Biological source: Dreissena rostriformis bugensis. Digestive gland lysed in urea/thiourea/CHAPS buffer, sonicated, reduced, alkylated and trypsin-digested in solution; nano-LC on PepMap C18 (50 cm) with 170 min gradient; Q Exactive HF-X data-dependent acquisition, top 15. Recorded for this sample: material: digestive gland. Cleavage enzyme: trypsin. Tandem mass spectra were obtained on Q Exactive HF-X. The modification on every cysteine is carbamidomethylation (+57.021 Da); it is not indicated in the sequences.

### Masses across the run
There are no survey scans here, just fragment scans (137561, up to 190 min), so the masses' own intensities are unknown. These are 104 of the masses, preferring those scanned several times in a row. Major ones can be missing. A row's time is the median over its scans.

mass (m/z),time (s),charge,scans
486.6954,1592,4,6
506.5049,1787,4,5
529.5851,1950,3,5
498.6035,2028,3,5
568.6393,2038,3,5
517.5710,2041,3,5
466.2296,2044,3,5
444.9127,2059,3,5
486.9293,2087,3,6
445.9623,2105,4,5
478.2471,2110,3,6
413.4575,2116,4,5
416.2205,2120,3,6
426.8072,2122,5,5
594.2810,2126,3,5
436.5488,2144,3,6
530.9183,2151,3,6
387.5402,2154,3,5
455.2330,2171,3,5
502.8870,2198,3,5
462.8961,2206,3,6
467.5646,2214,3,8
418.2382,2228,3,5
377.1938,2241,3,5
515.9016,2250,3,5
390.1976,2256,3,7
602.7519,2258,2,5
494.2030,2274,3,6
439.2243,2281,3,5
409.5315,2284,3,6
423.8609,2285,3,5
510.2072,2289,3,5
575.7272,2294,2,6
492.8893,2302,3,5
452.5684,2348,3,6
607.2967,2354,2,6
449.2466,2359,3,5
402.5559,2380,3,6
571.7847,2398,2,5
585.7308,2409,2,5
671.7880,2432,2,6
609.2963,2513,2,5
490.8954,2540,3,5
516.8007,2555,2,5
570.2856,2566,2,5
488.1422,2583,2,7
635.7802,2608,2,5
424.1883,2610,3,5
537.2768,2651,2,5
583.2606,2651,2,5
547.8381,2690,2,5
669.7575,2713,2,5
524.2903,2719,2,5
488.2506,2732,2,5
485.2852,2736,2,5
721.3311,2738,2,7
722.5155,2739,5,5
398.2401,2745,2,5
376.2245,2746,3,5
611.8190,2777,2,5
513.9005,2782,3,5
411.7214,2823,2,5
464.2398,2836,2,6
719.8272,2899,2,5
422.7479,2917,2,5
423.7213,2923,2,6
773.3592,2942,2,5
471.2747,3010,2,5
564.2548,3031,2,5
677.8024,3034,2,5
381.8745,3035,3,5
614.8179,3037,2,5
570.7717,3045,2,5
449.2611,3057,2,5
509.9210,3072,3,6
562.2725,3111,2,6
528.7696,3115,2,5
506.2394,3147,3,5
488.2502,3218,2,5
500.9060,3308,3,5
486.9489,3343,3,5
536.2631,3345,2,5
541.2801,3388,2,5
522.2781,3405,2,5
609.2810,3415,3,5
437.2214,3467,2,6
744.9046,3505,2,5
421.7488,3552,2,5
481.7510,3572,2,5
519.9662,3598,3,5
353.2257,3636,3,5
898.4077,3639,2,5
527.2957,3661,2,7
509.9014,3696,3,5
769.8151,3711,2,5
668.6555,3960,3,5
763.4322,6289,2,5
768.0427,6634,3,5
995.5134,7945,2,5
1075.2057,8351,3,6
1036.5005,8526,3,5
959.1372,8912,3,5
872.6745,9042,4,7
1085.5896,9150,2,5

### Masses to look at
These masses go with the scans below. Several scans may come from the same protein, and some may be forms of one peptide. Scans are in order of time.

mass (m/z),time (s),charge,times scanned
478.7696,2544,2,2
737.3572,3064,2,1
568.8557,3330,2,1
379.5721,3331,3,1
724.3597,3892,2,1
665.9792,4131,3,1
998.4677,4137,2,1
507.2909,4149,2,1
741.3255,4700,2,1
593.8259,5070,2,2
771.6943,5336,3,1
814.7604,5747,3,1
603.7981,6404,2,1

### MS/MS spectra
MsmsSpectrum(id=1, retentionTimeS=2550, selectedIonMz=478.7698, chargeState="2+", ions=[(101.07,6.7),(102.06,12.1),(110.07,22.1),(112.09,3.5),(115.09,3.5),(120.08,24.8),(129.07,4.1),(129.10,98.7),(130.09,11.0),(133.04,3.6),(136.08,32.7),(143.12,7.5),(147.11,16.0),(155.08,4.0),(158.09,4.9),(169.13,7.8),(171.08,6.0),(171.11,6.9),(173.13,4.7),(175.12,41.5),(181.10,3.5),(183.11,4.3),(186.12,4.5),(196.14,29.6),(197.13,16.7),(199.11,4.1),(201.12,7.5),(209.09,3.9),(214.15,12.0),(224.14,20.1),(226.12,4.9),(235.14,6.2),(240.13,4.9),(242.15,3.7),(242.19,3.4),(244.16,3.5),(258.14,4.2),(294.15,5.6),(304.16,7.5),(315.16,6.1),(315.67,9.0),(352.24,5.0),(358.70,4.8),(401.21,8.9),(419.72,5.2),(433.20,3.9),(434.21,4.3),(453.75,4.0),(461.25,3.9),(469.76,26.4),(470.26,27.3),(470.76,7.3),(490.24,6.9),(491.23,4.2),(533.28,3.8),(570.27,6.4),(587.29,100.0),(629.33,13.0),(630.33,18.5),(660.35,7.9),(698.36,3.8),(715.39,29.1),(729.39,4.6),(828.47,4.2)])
Proposed peptide: QLKPWER, probability 0.98
Labelled peaks: 587.29 -> y4; 175.12 -> y1; 715.39 -> y5; 470.26 -> prec-NH3++; 469.76 -> prec-H2O++; 224.14 -> b2-H2O; 102.06 -> immonium E; 214.15 -> a2; 304.16 -> y2; 490.24 -> y3; 101.07 -> a1; 570.27 -> y4-NH3; 294.15 -> y4++; 352.24 -> b3-H2O; 158.09 -> y1-NH3; 828.47 -> y6; 698.36 -> y5-NH3; 242.15 -> b2; 112.09 -> immonium R-NH3

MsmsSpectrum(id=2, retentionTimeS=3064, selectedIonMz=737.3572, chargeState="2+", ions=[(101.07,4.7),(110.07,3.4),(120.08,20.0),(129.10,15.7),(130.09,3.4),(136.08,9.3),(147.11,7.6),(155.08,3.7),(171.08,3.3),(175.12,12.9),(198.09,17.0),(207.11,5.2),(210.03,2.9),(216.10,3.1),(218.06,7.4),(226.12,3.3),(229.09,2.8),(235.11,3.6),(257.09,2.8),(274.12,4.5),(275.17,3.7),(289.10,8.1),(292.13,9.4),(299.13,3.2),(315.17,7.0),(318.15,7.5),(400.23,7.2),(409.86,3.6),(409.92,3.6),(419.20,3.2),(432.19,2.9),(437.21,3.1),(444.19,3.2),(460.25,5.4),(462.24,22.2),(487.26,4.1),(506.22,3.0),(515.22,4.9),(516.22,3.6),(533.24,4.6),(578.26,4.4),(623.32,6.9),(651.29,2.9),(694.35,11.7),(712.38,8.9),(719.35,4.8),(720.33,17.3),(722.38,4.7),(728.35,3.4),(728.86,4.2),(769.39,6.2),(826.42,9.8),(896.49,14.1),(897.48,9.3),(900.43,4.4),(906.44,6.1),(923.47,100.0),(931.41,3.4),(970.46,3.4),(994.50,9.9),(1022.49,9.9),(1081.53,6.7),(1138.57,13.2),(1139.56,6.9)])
Proposed peptide: TSFGSAPGGPQSPQR, probability 0.99
Labelled peaks: 923.47 -> y9; 462.24 -> y9++; 120.08 -> immonium F; 198.09 -> internal QS-H2O; 1138.57 -> y12; 175.12 -> y1; 694.35 -> y6-H2O; 994.50 -> y10; 826.42 -> y8; 292.13 -> internal SFG; 712.38 -> y6; 318.15 -> b3-H2O; 400.23 -> y3; 1081.53 -> y11; 769.39 -> y7; 906.44 -> y9-NH3; 207.11 -> internal SF-CO; 101.07 -> immonium Q; 533.24 -> b6-H2O; 274.12 -> internal SFG-H2O; 728.86 -> prec-NH3++; 487.26 -> y4; 155.08 -> internal PG; 235.11 -> internal SF; 728.35 -> prec-H2O++; 226.12 -> internal PQ; 171.08 -> b2-H2O; 437.21 -> internal PGGPQ; 216.10 -> internal QS

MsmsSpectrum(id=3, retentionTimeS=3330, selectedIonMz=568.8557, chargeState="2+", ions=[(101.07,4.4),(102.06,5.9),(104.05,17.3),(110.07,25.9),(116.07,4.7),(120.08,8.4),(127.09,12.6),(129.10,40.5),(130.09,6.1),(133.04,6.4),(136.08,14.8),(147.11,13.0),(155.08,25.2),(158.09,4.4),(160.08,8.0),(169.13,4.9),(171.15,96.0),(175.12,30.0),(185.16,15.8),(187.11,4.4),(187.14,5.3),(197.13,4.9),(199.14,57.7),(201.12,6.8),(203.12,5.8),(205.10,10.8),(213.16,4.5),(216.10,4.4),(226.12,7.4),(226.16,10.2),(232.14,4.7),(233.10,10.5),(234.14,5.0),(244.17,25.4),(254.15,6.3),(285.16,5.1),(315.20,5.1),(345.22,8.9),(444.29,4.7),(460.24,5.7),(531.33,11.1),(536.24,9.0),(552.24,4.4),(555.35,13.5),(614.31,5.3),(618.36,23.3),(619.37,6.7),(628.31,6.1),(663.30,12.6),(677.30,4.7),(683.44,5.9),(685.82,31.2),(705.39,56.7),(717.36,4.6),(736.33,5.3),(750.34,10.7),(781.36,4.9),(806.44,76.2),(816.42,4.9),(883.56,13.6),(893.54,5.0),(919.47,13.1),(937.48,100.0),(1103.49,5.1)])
Proposed peptide: GPVSIKPLTPK, probability 0.85
Labelled peaks: 129.10 -> y1-H2O; 244.17 -> y2; 155.08 -> b2; 883.56 -> y8; 555.35 -> y5; 147.11 -> y1; 127.09 -> a2; 226.16 -> a3; 254.15 -> b3; 130.09 -> y1-NH3; 683.44 -> y6; 893.54 -> b9

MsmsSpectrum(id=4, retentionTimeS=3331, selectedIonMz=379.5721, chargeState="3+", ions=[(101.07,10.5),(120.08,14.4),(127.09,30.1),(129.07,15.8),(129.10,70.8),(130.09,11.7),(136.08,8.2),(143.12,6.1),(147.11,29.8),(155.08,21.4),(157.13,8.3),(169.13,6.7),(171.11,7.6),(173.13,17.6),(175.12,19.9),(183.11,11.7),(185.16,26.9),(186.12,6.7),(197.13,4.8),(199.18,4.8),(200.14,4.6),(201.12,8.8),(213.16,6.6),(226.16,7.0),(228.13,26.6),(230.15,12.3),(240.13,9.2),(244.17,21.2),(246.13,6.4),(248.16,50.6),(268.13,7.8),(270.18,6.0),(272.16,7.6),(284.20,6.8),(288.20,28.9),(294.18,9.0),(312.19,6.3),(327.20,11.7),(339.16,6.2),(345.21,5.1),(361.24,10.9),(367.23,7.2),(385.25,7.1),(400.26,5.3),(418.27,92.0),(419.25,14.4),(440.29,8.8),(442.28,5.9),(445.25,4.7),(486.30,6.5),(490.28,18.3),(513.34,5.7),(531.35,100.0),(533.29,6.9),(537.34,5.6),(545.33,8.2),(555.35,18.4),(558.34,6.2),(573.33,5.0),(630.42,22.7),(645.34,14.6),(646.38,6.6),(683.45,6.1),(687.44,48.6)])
The same neutral mass as scan 3, in a different charge state and at about the same time. Recurring here: that scan's b2, y1, y2, y5 and y6.
Proposed peptide: GPVSIKPLTPK, probability 0.99
Labelled peaks: 129.10 -> y1-H2O; 127.09 -> a2; 147.11 -> y1; 155.08 -> b2; 244.17 -> y2; 555.35 -> y5; 327.20 -> y3-H2O; 130.09 -> y1-NH3; 440.29 -> y4-H2O; 226.16 -> a3; 683.45 -> y6; 442.28 -> y8++; 537.34 -> y5-H2O; 345.21 -> y3

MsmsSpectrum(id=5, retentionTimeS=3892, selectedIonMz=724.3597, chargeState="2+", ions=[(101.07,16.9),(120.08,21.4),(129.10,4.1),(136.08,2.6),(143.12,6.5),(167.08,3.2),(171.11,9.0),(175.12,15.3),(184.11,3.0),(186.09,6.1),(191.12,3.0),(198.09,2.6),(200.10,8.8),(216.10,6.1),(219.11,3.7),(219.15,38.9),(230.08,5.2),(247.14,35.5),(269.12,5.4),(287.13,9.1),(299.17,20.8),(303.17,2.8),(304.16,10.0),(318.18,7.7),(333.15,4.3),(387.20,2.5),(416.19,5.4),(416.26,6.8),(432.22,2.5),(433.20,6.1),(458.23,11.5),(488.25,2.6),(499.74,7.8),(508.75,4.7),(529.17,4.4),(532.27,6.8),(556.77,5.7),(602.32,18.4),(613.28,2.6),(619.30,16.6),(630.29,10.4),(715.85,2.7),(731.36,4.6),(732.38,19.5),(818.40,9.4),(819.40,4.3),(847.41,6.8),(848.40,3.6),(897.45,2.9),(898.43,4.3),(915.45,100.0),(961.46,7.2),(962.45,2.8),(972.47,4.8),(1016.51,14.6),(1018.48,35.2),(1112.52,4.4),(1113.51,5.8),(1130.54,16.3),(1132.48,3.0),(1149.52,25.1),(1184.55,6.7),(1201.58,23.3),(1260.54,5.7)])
Proposed peptide: VFANTPSEGELQR, probability 0.99
Labelled peaks: 915.45 -> y8; 219.15 -> a2; 247.14 -> b2; 1201.58 -> y11; 120.08 -> immonium F; 602.32 -> y5; 101.07 -> immonium Q; 1130.54 -> y10; 175.12 -> y1; 1016.51 -> y9; 458.23 -> y8++; 818.40 -> y7; 287.13 -> internal ANT; 499.74 -> y9-H2O++; 318.18 -> b3; 416.26 -> y3; 1184.55 -> y11-NH3; 216.10 -> internal NT; 186.09 -> internal AN; 1113.51 -> y10-NH3; 556.77 -> y10-H2O++; 269.12 -> internal ANT-H2O; 508.75 -> y9++; 731.36 -> y6; 1112.52 -> y10-H2O; 898.43 -> y8-NH3; 333.15 -> internal FAN; 219.11 -> internal FA; 191.12 -> internal FA-CO; 897.45 -> y8-H2O; 303.17 -> y2; 715.85 -> prec-NH3++; 198.09 -> internal NT-H2O; 432.22 -> b4
Looks chimeric with: VAQMGNDLSVEER [z=2] - 171.11 -> b2; 299.17 -> b3; 304.16 -> y2; 433.20 -> y3; 532.27 -> y4; 619.30 -> y5; 732.38 -> y6; 847.41 -> y7; 961.46 -> y8; 1018.48 -> y9; 1149.52 -> y10

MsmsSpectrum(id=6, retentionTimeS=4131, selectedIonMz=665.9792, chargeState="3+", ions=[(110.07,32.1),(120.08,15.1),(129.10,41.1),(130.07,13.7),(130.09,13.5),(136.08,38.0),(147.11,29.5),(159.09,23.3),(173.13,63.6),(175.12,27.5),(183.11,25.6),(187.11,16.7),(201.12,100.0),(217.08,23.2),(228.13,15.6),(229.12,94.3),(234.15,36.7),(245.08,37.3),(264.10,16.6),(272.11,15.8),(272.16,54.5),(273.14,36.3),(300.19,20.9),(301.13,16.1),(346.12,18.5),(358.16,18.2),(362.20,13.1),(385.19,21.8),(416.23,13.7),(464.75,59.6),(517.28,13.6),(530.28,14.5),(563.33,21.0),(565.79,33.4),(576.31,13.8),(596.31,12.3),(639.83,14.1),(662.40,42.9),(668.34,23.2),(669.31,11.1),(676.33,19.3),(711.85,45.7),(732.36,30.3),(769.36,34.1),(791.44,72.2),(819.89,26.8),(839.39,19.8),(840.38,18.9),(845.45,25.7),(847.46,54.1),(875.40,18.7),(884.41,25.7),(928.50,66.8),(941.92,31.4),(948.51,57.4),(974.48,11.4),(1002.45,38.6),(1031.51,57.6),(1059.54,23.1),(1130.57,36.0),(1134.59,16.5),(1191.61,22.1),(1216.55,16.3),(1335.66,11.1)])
Proposed peptide: IDETDSGSGWTGTLRGESK, probability 0.99
Labelled peaks: 201.12 -> a2; 229.12 -> b2; 948.51 -> y9; 847.46 -> y8; 711.85 -> y14++; 129.10 -> y1-H2O; 234.15 -> y2; 769.36 -> y15++; 941.92 -> y18++; 147.11 -> y1; 819.89 -> y16++; 884.41 -> y17++; 159.09 -> immonium W; 668.34 -> y13++; 1191.61 -> y11; 875.40 -> y17-H2O++; 346.12 -> internal DET; 358.16 -> b3; 1134.59 -> y10; 639.83 -> y12++; 576.31 -> y5; 130.09 -> y1-NH3; 596.31 -> y11++; 1335.66 -> y13
Looks chimeric with: TVAMHEVFLQR [z=2] - 175.12 -> y1; 272.16 -> b3; 563.33 -> y4; 662.40 -> y5; 791.44 -> y6; 928.50 -> y7; 1059.54 -> y8; 1130.57 -> y9

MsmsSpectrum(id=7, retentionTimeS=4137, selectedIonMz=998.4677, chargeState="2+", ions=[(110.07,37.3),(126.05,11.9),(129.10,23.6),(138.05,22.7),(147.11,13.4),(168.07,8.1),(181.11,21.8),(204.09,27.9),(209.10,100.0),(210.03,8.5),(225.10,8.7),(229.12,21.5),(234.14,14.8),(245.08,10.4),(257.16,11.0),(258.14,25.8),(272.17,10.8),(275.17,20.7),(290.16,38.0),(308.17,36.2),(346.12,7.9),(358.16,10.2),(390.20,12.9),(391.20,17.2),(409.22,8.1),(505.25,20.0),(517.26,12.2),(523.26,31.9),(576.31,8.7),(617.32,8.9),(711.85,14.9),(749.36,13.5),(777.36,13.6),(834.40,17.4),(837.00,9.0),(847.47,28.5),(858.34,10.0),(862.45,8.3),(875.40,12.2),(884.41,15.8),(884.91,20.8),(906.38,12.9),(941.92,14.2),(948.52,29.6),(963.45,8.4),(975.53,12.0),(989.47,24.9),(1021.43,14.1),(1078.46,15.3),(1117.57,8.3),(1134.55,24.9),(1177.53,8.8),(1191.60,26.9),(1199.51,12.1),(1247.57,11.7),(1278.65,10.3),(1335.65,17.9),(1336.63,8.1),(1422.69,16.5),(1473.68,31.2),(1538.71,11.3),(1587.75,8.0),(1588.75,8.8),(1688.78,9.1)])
The same neutral mass as scan 6, at another charge and at about the same time. The peaks in common include that scan's y5, y8, y9, y11, y13, y14++, y17++ and y18++.
Proposed peptide: IDETDSGSGWTGTLRGESK, probability 0.99
Labelled peaks: 948.52 -> y9; 847.47 -> y8; 1191.60 -> y11; 989.47 -> prec-H2O++; 129.10 -> y1-H2O; 229.12 -> b2; 884.91 -> y17++ iso1; 1335.65 -> y13; 1422.69 -> y14; 884.41 -> y17++; 711.85 -> y14++; 234.14 -> y2; 941.92 -> y18++; 147.11 -> y1; 875.40 -> y17-H2O++; 1278.65 -> y12; 358.16 -> b3; 576.31 -> y5; 1117.57 -> y10-NH3; 346.12 -> internal DET

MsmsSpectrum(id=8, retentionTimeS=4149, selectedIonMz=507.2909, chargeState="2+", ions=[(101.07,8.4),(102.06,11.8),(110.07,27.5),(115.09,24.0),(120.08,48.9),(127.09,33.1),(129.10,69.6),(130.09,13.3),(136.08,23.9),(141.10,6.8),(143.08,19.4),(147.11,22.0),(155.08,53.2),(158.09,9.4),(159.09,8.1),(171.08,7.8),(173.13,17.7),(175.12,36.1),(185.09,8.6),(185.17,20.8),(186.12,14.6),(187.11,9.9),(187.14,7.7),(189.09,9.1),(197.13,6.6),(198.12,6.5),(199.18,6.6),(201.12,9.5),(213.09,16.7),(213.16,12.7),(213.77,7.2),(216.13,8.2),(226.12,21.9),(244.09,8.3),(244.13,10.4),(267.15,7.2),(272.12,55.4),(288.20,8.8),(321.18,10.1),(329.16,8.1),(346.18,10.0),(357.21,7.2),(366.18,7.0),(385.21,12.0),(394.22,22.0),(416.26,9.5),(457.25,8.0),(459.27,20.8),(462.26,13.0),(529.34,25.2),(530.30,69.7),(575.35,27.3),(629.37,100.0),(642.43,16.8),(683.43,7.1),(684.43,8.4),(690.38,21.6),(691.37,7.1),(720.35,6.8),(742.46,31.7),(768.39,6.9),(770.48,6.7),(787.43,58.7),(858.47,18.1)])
Proposed peptide: GDVIVAINGR, probability 0.99
Labelled peaks: 629.37 -> y6; 530.30 -> y5; 272.12 -> b3; 175.12 -> y1; 742.46 -> y7; 459.27 -> y4; 385.21 -> b4; 244.13 -> a3; 346.18 -> y3; 158.09 -> y1-NH3; 329.16 -> y3-NH3; 357.21 -> a4

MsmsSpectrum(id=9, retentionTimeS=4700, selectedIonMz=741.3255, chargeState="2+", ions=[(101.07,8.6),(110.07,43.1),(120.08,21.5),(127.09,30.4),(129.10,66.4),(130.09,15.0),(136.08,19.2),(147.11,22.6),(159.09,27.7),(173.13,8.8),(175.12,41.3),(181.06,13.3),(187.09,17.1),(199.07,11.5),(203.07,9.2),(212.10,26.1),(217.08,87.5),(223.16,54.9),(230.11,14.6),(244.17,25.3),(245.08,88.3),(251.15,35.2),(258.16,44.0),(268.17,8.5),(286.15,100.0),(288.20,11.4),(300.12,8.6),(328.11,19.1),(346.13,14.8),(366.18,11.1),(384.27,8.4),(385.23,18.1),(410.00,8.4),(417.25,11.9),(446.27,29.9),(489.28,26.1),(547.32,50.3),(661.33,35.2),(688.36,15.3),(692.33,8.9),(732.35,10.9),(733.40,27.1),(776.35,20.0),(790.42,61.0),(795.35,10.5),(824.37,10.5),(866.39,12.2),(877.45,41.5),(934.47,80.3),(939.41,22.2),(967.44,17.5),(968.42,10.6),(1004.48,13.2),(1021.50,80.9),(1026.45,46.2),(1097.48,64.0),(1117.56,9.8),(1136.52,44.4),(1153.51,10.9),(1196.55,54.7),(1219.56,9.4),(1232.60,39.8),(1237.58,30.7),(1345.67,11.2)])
Proposed peptide: DETDSGSGWTGTLR, probability 0.99
Labelled peaks: 245.08 -> b2; 217.08 -> a2; 1021.50 -> y10; 934.47 -> y9; 790.42 -> y7; 547.32 -> y5; 1136.52 -> y11; 877.45 -> y8; 175.12 -> y1; 1237.58 -> y12; 446.27 -> y4; 159.09 -> immonium W; 733.40 -> y6; 328.11 -> b3-H2O; 346.13 -> b3; 1004.48 -> y10-NH3; 288.20 -> y2; 1219.56 -> y12-H2O; 203.07 -> internal DS

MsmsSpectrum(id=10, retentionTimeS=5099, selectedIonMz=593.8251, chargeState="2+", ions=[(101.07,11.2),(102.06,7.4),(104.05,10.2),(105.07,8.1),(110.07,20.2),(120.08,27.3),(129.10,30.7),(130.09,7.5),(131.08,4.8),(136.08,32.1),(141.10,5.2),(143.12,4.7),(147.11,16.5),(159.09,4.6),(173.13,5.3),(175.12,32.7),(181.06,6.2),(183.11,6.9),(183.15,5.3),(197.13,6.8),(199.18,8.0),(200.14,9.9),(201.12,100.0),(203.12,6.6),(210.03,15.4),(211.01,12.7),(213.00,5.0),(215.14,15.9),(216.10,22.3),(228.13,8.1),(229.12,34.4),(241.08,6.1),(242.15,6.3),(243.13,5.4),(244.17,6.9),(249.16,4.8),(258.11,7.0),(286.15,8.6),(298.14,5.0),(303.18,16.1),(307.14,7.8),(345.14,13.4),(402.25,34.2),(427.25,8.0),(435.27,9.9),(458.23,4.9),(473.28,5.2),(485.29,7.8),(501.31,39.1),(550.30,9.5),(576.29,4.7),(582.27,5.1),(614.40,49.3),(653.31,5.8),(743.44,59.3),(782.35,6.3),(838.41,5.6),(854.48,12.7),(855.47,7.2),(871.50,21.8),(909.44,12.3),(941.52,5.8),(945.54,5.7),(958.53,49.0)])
Proposed peptide: DLSQELVVQR, probability 0.99
Labelled peaks: 201.12 -> a2; 743.44 -> y6; 614.40 -> y5; 958.53 -> y8; 501.31 -> y4; 229.12 -> b2; 402.25 -> y3; 175.12 -> y1; 216.10 -> internal SQ; 871.50 -> y7; 303.18 -> y2; 215.14 -> internal EL-CO; 345.14 -> internal SQE; 854.48 -> y7-NH3; 101.07 -> immonium Q; 200.14 -> internal VQ-CO; 286.15 -> y2-NH3; 228.13 -> internal VQ; 427.25 -> y7-H2O++; 102.06 -> immonium E; 258.11 -> internal QE; 243.13 -> internal EL; 298.14 -> b3-H2O; 458.23 -> internal LSQE

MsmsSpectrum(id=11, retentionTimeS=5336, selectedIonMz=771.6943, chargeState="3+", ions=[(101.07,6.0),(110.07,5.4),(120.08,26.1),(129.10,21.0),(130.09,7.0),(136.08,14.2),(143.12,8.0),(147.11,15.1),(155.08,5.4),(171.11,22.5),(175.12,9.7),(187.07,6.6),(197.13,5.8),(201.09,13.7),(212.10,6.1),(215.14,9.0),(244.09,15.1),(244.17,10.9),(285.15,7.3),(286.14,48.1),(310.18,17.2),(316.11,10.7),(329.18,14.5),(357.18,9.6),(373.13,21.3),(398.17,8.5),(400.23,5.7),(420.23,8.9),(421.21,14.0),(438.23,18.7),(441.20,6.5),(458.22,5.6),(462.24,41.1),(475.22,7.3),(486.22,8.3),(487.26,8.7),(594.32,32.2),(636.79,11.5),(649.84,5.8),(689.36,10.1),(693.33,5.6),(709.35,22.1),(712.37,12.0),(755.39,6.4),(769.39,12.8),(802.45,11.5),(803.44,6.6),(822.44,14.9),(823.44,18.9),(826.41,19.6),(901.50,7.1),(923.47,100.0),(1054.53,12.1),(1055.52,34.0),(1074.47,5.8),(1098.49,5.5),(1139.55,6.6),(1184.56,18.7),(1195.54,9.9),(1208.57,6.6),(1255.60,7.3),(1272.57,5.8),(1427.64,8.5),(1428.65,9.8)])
Proposed peptide: FGGGTTNFGTSFGSAPGGPQSPQR at M+1, probability 0.85
Labelled peaks: 923.47 -> y9; 462.24 -> y9++; 120.08 -> immonium F; 826.41 -> y8; 769.39 -> y7; 712.37 -> y6; 175.12 -> y1; 487.26 -> y4; 212.10 -> internal PGG; 101.07 -> immonium Q; 1074.47 -> y23-NH3++; 400.23 -> y3

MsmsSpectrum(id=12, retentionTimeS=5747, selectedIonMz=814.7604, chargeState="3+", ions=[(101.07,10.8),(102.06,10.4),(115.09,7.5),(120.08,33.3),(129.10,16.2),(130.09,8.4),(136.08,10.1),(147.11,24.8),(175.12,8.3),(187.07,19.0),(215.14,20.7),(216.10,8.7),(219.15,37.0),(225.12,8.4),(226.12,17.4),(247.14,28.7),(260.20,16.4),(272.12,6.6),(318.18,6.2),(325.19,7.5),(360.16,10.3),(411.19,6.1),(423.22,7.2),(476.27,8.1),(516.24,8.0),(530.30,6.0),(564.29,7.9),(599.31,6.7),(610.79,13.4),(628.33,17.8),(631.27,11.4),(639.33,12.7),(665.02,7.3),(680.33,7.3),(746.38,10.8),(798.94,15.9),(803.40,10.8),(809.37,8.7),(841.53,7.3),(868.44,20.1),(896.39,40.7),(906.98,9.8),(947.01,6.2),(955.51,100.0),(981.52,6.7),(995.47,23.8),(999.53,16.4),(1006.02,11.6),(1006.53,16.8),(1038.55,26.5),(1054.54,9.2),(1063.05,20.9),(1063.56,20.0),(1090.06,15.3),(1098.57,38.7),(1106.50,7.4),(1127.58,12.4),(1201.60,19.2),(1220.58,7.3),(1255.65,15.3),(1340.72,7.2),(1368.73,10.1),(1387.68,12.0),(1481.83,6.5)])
Relative to scan 5, the neutral mass is about 994.55 Da heavier. The peaks in common include that scan's b2, b3 and y1. Shifted by that mass, divided by the ion's charge: scan 5's y8++ to 955.51 (y18++ here), y9++ to 1006.02 (y19++ here).
Proposed peptide: VFANTPSEGELQRGDVIVAINGR, probability 0.90
Labelled peaks: 955.51 -> y18++; 1098.57 -> y21++; 219.15 -> a2; 120.08 -> immonium F; 247.14 -> b2; 1063.05 -> y20++; 1006.53 -> y19++ iso1; 798.94 -> y15++; 1090.06 -> y21-NH3++; 1006.02 -> y19++; 101.07 -> immonium Q; 102.06 -> immonium E; 906.98 -> y17++; 1054.54 -> y20-NH3++; 175.12 -> y1; 516.24 -> b5-NH3; 841.53 -> y8; 272.12 -> internal GDV; 318.18 -> b3; 947.01 -> y18-NH3++; 530.30 -> y5
Looks chimeric with: ELGEYGLTQYTEVK [z=2] - 147.11 -> y1; 476.27 -> y4; 639.33 -> y5; 868.44 -> y7; 981.52 -> y8; 1038.55 -> y9; 1201.60 -> y10

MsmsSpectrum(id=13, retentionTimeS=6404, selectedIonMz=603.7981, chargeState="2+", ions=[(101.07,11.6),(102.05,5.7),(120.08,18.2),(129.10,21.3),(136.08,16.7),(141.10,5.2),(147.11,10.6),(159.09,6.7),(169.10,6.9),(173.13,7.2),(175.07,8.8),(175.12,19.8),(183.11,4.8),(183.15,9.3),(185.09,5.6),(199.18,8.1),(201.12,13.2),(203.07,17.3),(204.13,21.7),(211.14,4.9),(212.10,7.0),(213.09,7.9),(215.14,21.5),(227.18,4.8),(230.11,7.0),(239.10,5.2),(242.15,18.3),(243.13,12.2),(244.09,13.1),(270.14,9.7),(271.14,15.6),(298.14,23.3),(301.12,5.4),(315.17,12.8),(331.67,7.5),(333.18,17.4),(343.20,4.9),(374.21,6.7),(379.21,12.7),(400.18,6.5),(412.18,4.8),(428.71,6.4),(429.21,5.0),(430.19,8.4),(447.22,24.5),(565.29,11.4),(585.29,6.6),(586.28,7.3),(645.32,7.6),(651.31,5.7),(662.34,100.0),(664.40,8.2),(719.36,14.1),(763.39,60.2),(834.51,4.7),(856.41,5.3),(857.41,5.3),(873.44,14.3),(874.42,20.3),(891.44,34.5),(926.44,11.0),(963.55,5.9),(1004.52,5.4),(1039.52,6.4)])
Proposed peptide: DSLQTPWGFR, probability 0.99
Labelled peaks: 662.34 -> y5; 763.39 -> y6; 891.44 -> y7; 298.14 -> b3-H2O; 874.42 -> y7-NH3; 175.12 -> y1; 242.15 -> internal LQ; 120.08 -> immonium F; 203.07 -> b2; 873.44 -> y7-H2O; 201.12 -> internal SL; 379.21 -> y3; 101.07 -> immonium Q; 565.29 -> y4; 175.07 -> a2; 645.32 -> y5-NH3; 331.67 -> y5++; 173.13 -> internal SL-CO; 230.11 -> internal QT; 212.10 -> internal QT-H2O; 159.09 -> immonium W; 1004.52 -> y8; 343.20 -> internal LQT; 183.11 -> internal SL-H2O

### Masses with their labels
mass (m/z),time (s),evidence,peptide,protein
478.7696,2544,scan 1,QLKPWER,PDZ domain-containing protein (A0A9D4RAH7)
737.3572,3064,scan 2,TSFGSAPGGPQSPQR,PDZ domain-containing protein (A0A9D4RAH7)
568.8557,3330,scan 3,GPVSIKPLTPK,PDZ domain-containing protein (A0A9D4RAH7)
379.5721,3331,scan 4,GPVSIKPLTPK,PDZ domain-containing protein (A0A9D4RAH7)
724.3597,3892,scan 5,VFANTPSEGELQR,PDZ domain-containing protein (A0A9D4RAH7)
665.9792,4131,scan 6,IDETDSGSGWTGTLRGESK,PDZ domain-containing protein (A0A9D4RAH7)
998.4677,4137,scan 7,IDETDSGSGWTGTLRGESK,PDZ domain-containing protein (A0A9D4RAH7)
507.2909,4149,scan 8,GDVIVAINGR,PDZ domain-containing protein (A0A9D4RAH7)
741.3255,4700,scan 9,DETDSGSGWTGTLR,PDZ domain-containing protein (A0A9D4RAH7)
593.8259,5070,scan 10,DLSQELVVQR,PDZ domain-containing protein (A0A9D4RAH7)
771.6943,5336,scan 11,FGGGTTNFGTSFGSAPGGPQSPQR at M+1,PDZ domain-containing protein (A0A9D4RAH7)
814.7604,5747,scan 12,VFANTPSEGELQRGDVIVAINGR,PDZ domain-containing protein (A0A9D4RAH7)
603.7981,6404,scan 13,DSLQTPWGFR,PDZ domain-containing protein (A0A9D4RAH7)

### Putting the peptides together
- Scans 1, 2, 3, 4, 5, 6, 7, 8, 9, 10, 11, 12 and 13: 11 peptides of PDZ domain-containing protein (DPMN_024123, A0A9D4RAH7, Dreissena polymorpha). These scans cover residues 11-20, 26-58, 88-98, 173-196 and 353-378 of its 524 residues.